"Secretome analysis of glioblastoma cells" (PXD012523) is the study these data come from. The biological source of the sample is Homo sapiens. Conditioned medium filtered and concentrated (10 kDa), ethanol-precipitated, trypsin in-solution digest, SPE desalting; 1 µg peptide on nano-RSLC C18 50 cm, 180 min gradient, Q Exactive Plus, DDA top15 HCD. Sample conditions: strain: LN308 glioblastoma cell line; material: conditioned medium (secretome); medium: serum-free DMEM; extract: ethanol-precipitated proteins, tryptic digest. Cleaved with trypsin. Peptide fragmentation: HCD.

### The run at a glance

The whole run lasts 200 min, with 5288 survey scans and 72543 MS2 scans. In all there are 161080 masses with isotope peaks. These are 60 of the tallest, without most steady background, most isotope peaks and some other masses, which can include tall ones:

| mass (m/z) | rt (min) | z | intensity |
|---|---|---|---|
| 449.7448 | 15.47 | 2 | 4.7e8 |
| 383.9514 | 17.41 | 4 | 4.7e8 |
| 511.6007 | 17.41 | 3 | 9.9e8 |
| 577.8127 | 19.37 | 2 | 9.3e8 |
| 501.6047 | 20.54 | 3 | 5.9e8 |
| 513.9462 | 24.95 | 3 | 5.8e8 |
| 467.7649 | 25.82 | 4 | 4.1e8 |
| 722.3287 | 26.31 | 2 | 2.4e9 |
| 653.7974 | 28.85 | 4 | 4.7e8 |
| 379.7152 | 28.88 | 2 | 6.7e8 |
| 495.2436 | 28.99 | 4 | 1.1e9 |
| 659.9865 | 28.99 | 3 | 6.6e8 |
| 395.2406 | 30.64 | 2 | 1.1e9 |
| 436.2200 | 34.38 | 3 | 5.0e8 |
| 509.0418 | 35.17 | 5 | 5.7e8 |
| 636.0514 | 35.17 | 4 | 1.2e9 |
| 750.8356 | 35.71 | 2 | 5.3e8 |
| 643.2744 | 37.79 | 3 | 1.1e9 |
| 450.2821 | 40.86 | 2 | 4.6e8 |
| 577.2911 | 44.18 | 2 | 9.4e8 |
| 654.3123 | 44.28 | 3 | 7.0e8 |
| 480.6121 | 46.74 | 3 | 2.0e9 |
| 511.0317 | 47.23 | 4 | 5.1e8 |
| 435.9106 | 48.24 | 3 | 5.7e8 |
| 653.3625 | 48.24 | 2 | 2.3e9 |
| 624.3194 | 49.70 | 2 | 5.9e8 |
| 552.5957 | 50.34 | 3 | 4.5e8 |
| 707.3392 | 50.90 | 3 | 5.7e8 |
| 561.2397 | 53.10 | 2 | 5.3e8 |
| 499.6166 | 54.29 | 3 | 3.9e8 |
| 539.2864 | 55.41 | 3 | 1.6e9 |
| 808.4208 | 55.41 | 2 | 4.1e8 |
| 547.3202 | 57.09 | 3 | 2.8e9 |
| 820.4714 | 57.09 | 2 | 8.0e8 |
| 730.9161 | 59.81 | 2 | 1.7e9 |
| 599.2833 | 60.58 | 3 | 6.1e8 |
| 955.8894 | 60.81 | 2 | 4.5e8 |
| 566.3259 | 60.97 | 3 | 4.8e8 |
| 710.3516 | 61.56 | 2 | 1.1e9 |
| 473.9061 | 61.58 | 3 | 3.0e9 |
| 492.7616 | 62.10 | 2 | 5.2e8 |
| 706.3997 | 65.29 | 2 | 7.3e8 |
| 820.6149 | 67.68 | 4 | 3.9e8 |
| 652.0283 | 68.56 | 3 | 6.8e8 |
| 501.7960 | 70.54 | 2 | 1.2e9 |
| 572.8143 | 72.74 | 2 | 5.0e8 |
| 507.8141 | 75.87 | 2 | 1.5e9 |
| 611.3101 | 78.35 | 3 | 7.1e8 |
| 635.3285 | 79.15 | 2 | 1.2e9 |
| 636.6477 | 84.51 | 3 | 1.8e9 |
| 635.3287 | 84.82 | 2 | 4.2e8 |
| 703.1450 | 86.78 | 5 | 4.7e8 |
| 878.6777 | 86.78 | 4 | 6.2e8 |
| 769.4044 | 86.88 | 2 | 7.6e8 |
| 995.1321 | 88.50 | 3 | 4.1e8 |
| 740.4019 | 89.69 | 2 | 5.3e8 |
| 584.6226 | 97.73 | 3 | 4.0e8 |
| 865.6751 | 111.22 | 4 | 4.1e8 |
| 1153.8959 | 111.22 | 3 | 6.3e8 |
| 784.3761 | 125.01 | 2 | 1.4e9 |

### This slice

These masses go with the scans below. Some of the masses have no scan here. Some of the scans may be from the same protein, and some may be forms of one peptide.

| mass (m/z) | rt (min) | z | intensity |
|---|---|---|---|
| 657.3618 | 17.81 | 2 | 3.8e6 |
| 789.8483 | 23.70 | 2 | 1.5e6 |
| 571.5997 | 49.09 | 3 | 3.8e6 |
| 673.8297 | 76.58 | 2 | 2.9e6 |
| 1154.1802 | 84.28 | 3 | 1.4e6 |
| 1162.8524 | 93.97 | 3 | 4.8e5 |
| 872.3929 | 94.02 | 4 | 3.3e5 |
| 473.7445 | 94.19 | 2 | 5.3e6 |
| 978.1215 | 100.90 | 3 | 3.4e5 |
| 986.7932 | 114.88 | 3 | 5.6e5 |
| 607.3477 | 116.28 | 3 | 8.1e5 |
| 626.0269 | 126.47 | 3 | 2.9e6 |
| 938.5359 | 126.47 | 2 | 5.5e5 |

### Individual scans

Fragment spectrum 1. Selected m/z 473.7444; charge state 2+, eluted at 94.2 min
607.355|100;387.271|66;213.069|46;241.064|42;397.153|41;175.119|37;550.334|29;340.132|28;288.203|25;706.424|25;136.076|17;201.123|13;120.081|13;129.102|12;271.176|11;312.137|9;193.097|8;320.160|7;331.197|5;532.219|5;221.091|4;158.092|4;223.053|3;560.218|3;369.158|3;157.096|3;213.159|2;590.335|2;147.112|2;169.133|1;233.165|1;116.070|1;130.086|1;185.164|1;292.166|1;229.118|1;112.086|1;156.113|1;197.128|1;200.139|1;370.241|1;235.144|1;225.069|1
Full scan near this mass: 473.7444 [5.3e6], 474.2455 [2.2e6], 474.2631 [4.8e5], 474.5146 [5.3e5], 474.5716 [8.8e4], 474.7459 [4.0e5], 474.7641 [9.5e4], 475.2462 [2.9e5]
Peptide: C[+39.9949]PVGYVLR
Confidence: medium
Protein: Fibrillin-1 (FBN1, P35555), if the peptide is right
Fragment assignments:
112.086  imm(R-NH3)
129.102  int(VG-CO)
136.076  imm(Y)
157.096  int(VG)
158.092  y1-NH3
169.133  int(PV-CO)
175.119  y1
185.164  int(VL-CO)
193.097  int(GY-CO)
197.128  int(PV)
213.069  a2
213.159  int(VL)
221.091  int(GY)
223.053  b2-H2O
241.064  b2
271.176  y2-NH3
288.203  y2
312.137  a3
320.160  int(VGY)
340.132  b3
369.158  a4
370.241  y3-NH3
387.271  y3
397.153  b4
532.219  a5
550.334  y4
560.218  b5
590.335  y5-NH3
607.355  y5
706.424  y6

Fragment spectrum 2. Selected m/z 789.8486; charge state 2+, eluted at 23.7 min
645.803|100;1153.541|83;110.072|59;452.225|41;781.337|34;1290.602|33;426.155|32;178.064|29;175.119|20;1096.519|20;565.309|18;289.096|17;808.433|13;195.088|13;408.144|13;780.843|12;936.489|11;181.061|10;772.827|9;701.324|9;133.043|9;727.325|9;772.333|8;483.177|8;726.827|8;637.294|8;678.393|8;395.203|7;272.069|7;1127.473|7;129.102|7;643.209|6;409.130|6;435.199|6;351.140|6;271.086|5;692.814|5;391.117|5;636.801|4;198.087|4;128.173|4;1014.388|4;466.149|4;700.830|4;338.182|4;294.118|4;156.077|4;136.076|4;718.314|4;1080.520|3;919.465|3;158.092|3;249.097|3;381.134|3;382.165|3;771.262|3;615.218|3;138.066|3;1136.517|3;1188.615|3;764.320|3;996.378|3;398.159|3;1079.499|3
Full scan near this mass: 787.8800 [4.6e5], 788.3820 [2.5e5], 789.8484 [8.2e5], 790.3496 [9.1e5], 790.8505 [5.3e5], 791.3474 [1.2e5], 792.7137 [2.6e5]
Peptide: not identified

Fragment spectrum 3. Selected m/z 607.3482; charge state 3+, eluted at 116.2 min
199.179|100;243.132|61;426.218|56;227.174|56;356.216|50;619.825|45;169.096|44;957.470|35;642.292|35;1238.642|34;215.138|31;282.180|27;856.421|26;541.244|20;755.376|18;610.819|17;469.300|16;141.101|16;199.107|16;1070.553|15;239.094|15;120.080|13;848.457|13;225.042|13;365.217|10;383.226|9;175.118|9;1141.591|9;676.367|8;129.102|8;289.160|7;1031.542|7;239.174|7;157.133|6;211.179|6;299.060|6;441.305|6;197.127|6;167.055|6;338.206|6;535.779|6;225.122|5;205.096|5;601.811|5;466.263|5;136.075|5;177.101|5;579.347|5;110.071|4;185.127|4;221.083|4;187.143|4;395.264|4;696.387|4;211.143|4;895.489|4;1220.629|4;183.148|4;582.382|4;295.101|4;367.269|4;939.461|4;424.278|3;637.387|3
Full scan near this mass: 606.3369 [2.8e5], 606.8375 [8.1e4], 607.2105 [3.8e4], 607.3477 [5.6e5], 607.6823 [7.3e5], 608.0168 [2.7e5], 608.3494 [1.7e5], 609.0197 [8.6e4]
Peptide: ILELLPALTTLTN[+0.9840]HNR
Confidence: high
Protein: Fibrillin-1 (FBN1, P35555)
Fragment assignments:
110.071  imm(H)
141.101  int(PA-CO)
157.133  int(AL-CO)
169.096  int(PA)
175.118  y1
183.148  int(LP-CO)
185.127  int(AL)
187.143  int(LT-CO)
197.127  int(LT-H2O)
199.179  a2
211.143  int(LP)
215.138  int(LT)
225.122  int(LE-H2O)
227.174  b2
243.132  int(LE)
282.180  int(LPA)
289.160  y2
338.206  b3-H2O
356.216  b3
383.226  int(PALT)
395.264  int(LLPA)
426.218  y3
441.305  a4
469.300  b4
535.779  y9^2
541.244  y4
582.382  b5
610.819  y11-H2O^2
619.825  y11^2
642.292  y5
676.367  y12^2
755.376  y6
856.421  y7
939.461  y8-H2O
957.470  y8
1070.553  y9
1141.591  y10
1220.629  y11-H2O
1238.642  y11

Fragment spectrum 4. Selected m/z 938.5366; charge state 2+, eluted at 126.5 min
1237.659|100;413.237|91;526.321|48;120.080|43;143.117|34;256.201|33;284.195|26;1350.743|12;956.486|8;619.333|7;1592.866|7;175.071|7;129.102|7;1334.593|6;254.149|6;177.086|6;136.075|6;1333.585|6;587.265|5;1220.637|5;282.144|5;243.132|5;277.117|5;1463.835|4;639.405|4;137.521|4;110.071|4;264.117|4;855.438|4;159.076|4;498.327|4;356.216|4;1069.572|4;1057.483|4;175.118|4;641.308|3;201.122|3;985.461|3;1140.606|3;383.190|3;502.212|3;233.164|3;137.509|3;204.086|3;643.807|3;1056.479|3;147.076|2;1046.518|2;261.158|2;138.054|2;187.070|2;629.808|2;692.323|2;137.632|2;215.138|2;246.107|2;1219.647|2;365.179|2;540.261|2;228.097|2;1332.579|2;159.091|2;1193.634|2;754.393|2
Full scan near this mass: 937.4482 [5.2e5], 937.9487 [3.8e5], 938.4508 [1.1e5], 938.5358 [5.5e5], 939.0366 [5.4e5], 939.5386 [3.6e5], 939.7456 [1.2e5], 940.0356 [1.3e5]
Peptide: [+57.0215]-ILELLPALTTLTNHNR
Confidence: medium
Protein: Fibrillin-1 (FBN1, P35555), if the peptide is right
Fragment assignments:
110.071  imm(H)
143.117  a1
175.118  y1
215.138  int(LT)
243.132  int(LE)
256.201  a2
284.195  b2
356.216  int(LEL)
413.237  b3
498.327  a4
526.321  b4
540.261  y4
619.333  y11^2
639.405  b5
641.308  y5
754.393  y6
855.438  y7
956.486  y8
1069.572  y9
1140.606  y10
1219.647  y11-H2O
1220.637  y11-NH3
1237.659  y11
1350.743  y12
1463.835  y13
1592.866  y14

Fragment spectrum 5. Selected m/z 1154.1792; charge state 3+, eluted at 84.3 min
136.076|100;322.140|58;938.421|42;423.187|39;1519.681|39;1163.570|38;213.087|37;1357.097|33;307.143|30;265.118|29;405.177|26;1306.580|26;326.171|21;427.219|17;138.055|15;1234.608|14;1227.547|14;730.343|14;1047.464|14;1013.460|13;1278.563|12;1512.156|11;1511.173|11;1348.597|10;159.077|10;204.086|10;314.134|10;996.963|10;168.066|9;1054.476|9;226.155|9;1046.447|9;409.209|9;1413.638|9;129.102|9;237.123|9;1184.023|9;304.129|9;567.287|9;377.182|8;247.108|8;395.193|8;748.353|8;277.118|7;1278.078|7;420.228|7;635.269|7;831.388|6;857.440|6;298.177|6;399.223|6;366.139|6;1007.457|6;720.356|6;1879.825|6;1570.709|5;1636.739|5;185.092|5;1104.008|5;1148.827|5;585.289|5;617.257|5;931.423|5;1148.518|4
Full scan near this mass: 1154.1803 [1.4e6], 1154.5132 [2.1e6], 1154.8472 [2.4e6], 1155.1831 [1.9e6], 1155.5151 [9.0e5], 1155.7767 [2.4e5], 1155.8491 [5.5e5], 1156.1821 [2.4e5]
Peptide: TGYTPDITGTSC[+57.0215]VDLNEC[+57.0215]NQAPKPC[+57.0215]NFIC[+57.0215]K
Confidence: high
Protein: Fibrillin-1 (FBN1, P35555)
Fragment assignments:
129.102  y1-H2O
136.076  imm(Y)
159.077  b2
185.092  int(PD-CO)
213.087  int(PD)
226.155  int(PK)
237.123  int(YT-CO)
247.108  int(YT-H2O)
265.118  int(YT)
304.129  b3-H2O
307.143  y2
314.134  int(TPD)
322.140  b3
326.171  int(PDI)
395.193  a4
405.177  b4-H2O
420.228  y3
423.187  b4
427.219  int(TPDI)
585.289  int(PDITGT)
617.257  b6-H2O
635.269  b6
720.356  a7
730.343  b7-H2O
748.353  b7
831.388  b8-H2O
938.421  y7
996.963  y16^2
1054.476  y17^2
1104.008  y18^2
1163.570  y9
1184.023  y19^2
1227.547  y20^2
1234.608  y10
1306.580  y22^2
1357.097  y23^2
1413.638  y24^2
1511.173  y26-NH3^2
1512.156  b27-H2O^2
1519.681  y26^2
1636.739  y13
1879.825  y15

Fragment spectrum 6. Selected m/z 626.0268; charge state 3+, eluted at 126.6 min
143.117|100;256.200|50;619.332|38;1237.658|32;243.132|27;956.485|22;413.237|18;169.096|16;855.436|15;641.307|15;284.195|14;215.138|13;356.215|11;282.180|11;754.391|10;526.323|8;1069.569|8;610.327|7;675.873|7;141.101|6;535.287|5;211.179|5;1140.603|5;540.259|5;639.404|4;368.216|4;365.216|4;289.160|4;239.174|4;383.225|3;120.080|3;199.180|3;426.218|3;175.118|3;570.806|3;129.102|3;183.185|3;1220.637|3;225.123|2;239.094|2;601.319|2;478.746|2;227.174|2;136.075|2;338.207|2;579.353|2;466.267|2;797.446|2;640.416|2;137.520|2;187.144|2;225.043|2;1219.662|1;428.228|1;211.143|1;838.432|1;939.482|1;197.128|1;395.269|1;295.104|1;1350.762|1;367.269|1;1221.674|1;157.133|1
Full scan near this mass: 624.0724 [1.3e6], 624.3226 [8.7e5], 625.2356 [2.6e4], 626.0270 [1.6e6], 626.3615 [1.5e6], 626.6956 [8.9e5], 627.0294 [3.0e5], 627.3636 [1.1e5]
Compared with scan 3, this peptide measures about 56.04 Da heavier. The peaks in common include scan 3's y1, y2 and y3.
Peptide: [+57.0215]-ILELLPALTTLTNHNR
Confidence: medium
Protein: Fibrillin-1 (FBN1, P35555), if the peptide is right
Fragment assignments:
141.101  int(PA-CO)
143.117  a1
169.096  int(PA)
175.118  y1
187.144  int(LT-CO)
197.128  int(LT-H2O)
199.180  int(LL-CO)
211.143  int(LP)
215.138  int(LT)
225.123  int(LE-H2O)
227.174  int(LL)
243.132  int(LE)
256.200  a2
282.180  int(LPA)
284.195  b2
289.160  y2
338.207  int(LEL-H2O)
356.215  int(LEL)
383.225  int(PALT)
413.237  b3
426.218  y3
478.746  y8^2
526.323  b4
535.287  y9^2
540.259  y4
570.806  y10^2
610.327  y11-H2O^2
619.332  y11^2
639.404  b5
641.307  y5
675.873  y12^2
754.391  y6
855.436  y7
956.485  y8
1069.569  y9
1140.603  y10
1220.637  y11-NH3
1237.658  y11

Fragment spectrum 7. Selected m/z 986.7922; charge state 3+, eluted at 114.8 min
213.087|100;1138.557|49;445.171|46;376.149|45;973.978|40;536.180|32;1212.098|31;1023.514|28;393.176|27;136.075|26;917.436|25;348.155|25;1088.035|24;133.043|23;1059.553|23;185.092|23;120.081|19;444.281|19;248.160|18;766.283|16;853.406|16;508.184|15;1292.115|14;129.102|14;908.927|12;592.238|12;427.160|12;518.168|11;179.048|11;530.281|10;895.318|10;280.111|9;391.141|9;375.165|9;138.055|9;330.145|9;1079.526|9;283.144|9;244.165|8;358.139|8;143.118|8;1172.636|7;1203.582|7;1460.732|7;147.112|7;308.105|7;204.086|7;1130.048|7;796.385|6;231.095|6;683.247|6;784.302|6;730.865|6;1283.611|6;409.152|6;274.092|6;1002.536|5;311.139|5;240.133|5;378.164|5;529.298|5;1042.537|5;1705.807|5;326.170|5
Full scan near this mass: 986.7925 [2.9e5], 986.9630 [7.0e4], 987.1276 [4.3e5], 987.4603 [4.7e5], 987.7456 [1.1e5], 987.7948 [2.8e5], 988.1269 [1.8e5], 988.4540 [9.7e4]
Peptide: [+26.0157]-EGYC[+57.0215]FTEVLQNMC[+57.0215]QIGSSNRNPVTK
Confidence: fairly high
Protein: Fibrillin-1 (FBN1, P35555)
Fragment assignments:
120.081  imm(F)
129.102  y1-H2O
133.043  imm(C(cam))
136.075  imm(Y)
147.112  y1
185.092  a2
213.087  b2
231.095  int(TE)
248.160  y2
280.111  int(C[+57.0215]F-CO)
308.105  int(C[+57.0215]F)
348.155  a3
358.139  b3-H2O
376.149  b3
378.164  int(FTE)
391.141  int(C[+57.0215]FT-H2O)
409.152  int(C[+57.0215]FT)
444.281  y4
508.184  a4
518.168  b4-H2O
530.281  y10^2
536.180  b4
683.247  b5
730.865  y13^2
766.283  b6-H2O
784.302  b6
796.385  y14^2
853.406  y15^2
908.927  y16-NH3^2
917.436  y16^2
973.978  y17^2
1002.536  y9
1023.514  y18^2
1059.553  y10
1079.526  y19-NH3^2
1088.035  y19^2
1130.048  y20-NH3^2
1138.557  y20^2
1172.636  y11
1203.582  y21-NH3^2
1212.098  y21^2
1292.115  y22^2
1460.732  y13
1705.807  y15

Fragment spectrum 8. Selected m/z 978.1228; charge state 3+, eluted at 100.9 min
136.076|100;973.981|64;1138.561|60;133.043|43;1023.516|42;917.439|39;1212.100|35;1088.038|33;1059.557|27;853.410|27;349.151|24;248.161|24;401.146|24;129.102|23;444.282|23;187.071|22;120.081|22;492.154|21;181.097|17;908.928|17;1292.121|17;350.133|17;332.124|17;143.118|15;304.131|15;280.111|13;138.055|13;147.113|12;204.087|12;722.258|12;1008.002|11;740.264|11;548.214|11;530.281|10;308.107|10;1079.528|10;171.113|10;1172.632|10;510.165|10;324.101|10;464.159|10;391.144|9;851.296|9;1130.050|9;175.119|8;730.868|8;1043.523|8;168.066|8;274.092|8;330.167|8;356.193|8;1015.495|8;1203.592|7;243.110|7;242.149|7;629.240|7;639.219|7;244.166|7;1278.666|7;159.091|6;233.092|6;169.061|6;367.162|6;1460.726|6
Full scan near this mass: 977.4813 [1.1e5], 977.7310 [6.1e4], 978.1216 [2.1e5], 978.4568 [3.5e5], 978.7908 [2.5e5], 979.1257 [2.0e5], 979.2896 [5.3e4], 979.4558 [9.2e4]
Against scan 7, the neutral mass is about 26.01 Da lighter. Recurring here: scan 7's y15^2, y16^2, y17^2, y18^2, y19^2, y20^2, y21^2 and y22^2. Shifted by that mass: scan 7's b3 to 350.133, b4 to 510.165.
Peptide: EGYC[+57.0215]FTEVLQNMC[+57.0215]QIGSSNRNPVTK
Confidence: fairly high
Protein: Fibrillin-1 (FBN1, P35555)
Fragment assignments:
120.081  imm(F)
129.102  y1-H2O
133.043  imm(C(cam))
136.076  imm(Y)
143.118  int(IG-CO)
147.113  y1
169.061  b2-H2O
171.113  int(IG)
187.071  b2
242.149  int(LQ)
243.110  int(QN)
248.161  y2
280.111  int(C[+57.0215]F-CO)
308.107  int(C[+57.0215]F)
324.101  int(YC[+57.0215])
330.167  int(TEV)
332.124  b3-H2O
350.133  b3
356.193  int(LQN)
444.282  y4
492.154  b4-H2O
510.165  b4
530.281  y10^2
639.219  b5-H2O
730.868  y13^2
740.264  b6-H2O
853.410  y15^2
908.928  y16-NH3^2
917.439  y16^2
973.981  y17^2
1023.516  y18^2
1059.557  y10
1079.528  y19-NH3^2
1088.038  y19^2
1130.050  y20-NH3^2
1138.561  y20^2
1172.632  y11
1203.592  y21-NH3^2
1212.100  y21^2
1292.121  y22^2
1460.726  y13

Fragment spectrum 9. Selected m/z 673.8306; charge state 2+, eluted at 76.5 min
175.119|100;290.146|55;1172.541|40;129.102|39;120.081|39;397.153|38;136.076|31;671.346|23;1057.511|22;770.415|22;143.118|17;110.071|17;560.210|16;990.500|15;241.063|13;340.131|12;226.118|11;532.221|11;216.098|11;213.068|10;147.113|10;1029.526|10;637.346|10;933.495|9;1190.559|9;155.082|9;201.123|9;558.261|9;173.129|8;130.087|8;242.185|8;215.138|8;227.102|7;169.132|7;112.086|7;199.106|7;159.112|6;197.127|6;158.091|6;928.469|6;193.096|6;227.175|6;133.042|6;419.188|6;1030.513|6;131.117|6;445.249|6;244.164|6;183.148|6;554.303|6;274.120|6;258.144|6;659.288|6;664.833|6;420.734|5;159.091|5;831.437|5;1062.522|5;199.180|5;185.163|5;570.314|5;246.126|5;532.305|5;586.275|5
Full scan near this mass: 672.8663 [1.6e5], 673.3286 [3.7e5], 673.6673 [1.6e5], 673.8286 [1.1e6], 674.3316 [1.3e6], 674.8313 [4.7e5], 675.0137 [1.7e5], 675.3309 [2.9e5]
Peptide: C[+39.9949]PVGYVLREDR
Confidence: medium
Protein: Fibrillin-1 (FBN1, P35555), if the peptide is right
Fragment assignments:
112.086  imm(R-NH3)
136.076  imm(Y)
158.091  y1-NH3
169.132  int(PV-CO)
175.119  y1
197.127  int(PV)
213.068  a2
241.063  b2
290.146  y2
340.131  b3
397.153  b4
419.188  y3
532.221  a5
558.261  y4-NH3
560.210  b5
659.288  b6
671.346  y5-NH3
770.415  y6-NH3
928.469  b8
990.500  y8-NH3
1057.511  b9
1172.541  b10

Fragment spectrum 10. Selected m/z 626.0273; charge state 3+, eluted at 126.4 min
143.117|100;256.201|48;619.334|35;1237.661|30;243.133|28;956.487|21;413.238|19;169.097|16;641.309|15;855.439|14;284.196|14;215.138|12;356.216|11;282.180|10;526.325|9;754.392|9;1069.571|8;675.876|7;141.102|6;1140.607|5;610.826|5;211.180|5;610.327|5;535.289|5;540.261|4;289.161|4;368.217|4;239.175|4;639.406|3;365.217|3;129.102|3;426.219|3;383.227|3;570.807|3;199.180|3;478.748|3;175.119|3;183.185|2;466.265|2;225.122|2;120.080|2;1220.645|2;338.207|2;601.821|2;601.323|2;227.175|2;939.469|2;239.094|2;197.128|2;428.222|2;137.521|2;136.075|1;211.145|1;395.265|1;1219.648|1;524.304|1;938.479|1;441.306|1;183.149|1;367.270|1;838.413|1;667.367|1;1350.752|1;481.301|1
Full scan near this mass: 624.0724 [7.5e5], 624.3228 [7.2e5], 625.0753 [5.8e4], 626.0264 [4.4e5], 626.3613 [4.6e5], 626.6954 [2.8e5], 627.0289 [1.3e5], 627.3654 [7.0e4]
Compared with scan 3, the neutral mass is about 56.04 Da heavier. Shared peaks include scan 3's y1, y2 and y3.
Peptide: [+57.0215]-ILELLPALTTLTNHNR
Confidence: medium
Protein: Fibrillin-1 (FBN1, P35555), if the peptide is right
Fragment assignments:
141.102  int(PA-CO)
143.117  a1
169.097  int(PA)
175.119  y1
183.149  int(LP-CO)
197.128  int(LT-H2O)
199.180  int(LL-CO)
211.145  int(LP)
215.138  int(LT)
225.122  int(LE-H2O)
227.175  int(LL)
243.133  int(LE)
256.201  a2
282.180  int(LPA)
284.196  b2
289.161  y2
338.207  int(LEL-H2O)
356.216  int(LEL)
383.227  int(PALT)
395.265  int(LLPA)
413.238  b3
426.219  y3
428.222  y7^2
478.748  y8^2
526.325  b4
535.289  y9^2
540.261  y4
570.807  y10^2
610.327  y11-H2O^2
610.826  y11-NH3^2
619.334  y11^2
639.406  b5
641.309  y5
667.367  y12-NH3^2
675.876  y12^2
754.392  y6
838.413  y7-NH3
855.439  y7
938.479  y8-H2O
939.469  y8-NH3
956.487  y8
1069.571  y9
1140.607  y10
1219.648  y11-H2O
1220.645  y11-NH3
1237.661  y11
1350.752  y12

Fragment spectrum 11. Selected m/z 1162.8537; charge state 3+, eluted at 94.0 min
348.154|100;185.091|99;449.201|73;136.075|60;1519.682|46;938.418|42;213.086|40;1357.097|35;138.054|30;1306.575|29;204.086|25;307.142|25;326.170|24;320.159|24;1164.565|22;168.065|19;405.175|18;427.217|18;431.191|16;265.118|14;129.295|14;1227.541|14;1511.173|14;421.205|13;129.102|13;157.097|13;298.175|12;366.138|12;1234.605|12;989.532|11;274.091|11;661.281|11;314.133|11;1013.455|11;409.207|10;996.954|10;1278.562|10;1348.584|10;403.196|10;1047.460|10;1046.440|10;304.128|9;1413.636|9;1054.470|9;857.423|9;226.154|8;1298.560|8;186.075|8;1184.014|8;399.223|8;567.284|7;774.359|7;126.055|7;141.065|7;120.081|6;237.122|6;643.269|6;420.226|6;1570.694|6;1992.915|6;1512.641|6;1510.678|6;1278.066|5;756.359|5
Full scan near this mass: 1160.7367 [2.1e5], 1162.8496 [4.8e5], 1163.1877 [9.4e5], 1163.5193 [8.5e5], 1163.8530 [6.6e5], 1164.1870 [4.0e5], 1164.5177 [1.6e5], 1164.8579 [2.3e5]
Relative to scan 5, the neutral mass is about 26.02 Da heavier. Recurring here: scan 5's y16^2, y17^2, y19^2, y20^2, y22^2, y23^2, y24^2 and y26^2. Moved by the same mass: that scan's b3 to 348.154, b4 to 449.201, b6 to 661.281, b7 to 774.359.
Peptide: [+26.0157]-TGYTPDITGTSC[+57.0215]VDLNEC[+57.0215]NQAPKPC[+57.0215]NFIC[+57.0215]K
Confidence: fairly high
Protein: Fibrillin-1 (FBN1, P35555)
Fragment assignments:
120.081  imm(F)
129.102  y1-H2O
136.075  imm(Y)
157.097  a2
185.091  b2
213.086  int(PD)
226.154  int(PK)
237.122  int(YT-CO)
265.118  int(YT)
307.142  y2
314.133  int(TPD)
320.159  a3
326.170  int(PDI)
348.154  b3
403.196  y3-NH3
420.226  y3
421.205  a4
427.217  int(TPDI)
431.191  b4-H2O
449.201  b4
643.269  b6-H2O
661.281  b6
756.359  b7-H2O
774.359  b7
938.418  y7
996.954  y16^2
1054.470  y17^2
1184.014  y19^2
1227.541  y20^2
1234.605  y10
1278.066  y21^2
1278.562  y21^2 M+1
1306.575  y22^2
1348.584  y23-NH3^2
1357.097  y23^2
1413.636  y24^2
1510.678  y26-H2O^2
1511.173  y26-NH3^2
1519.682  y26^2
1992.915  y16

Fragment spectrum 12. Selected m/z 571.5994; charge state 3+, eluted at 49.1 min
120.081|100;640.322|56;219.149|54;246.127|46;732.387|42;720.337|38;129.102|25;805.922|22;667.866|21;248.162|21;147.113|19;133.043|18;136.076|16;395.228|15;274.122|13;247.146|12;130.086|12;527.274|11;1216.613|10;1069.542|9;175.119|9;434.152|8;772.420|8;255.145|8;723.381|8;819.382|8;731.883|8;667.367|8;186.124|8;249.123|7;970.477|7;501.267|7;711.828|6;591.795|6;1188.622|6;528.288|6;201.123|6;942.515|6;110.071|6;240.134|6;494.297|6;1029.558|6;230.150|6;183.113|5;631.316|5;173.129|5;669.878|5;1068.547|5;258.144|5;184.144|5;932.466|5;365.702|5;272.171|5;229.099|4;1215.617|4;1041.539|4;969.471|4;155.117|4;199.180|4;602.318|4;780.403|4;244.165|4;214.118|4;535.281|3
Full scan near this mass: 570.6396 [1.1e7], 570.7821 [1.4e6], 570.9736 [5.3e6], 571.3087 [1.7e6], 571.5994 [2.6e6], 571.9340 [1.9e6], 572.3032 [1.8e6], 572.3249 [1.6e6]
Peptide: C[+57.0215]LC[+57.0215]PEGFSLSSSGRR
Confidence: fairly high
Protein: Fibrillin-1 (FBN1, P35555)
Fragment assignments:
120.081  imm(F)
133.043  a1
175.119  y1
246.127  a2
274.122  b2
434.152  b3
527.274  y10^2
591.795  y11^2
640.322  y12^2
711.828  y13-NH3^2
720.337  y13^2

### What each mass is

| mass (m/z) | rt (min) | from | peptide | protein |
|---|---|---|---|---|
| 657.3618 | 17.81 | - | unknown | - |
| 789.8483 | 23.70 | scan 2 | unknown | - |
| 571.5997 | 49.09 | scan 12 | C[+57.0215]LC[+57.0215]PEGFSLSSSGRR | FBN1 |
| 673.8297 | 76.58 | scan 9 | C[+39.9949]PVGYVLREDR (uncertain) | FBN1, if the peptide is right |
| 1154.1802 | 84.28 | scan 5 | TGYTPDITGTSC[+57.0215]VDLNEC[+57.0215]NQAPKPC[+57.0215]NFIC[+57.0215]K | FBN1 |
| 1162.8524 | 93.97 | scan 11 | [+26.0157]-TGYTPDITGTSC[+57.0215]VDLNEC[+57.0215]NQAPKPC[+57.0215]NFIC[+57.0215]K | FBN1 |
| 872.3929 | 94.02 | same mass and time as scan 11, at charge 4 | [+26.0157]-TGYTPDITGTSC[+57.0215]VDLNEC[+57.0215]NQAPKPC[+57.0215]NFIC[+57.0215]K | FBN1 |
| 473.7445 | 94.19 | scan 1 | C[+39.9949]PVGYVLR (uncertain) | FBN1, if the peptide is right |
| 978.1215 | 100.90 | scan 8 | EGYC[+57.0215]FTEVLQNMC[+57.0215]QIGSSNRNPVTK | FBN1 |
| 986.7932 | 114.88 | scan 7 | [+26.0157]-EGYC[+57.0215]FTEVLQNMC[+57.0215]QIGSSNRNPVTK | FBN1 |
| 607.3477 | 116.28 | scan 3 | ILELLPALTTLTN[+0.9840]HNR | FBN1 |
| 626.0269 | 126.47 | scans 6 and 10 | [+57.0215]-ILELLPALTTLTNHNR (uncertain) | FBN1, if the peptide is right |
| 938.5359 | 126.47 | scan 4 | [+57.0215]-ILELLPALTTLTNHNR (uncertain) | FBN1, if the peptide is right |

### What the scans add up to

- Scans 3, 5, 7, 8, 11 and 12: 4 peptides of Fibrillin-1 (FBN1, P35555). These scans cover residues 2038-2052, 2336-2360, 2431-2460 and 2777-2792 of its 2871 residues. Scans 1, 4, 6, 9 and 10 may belong here too.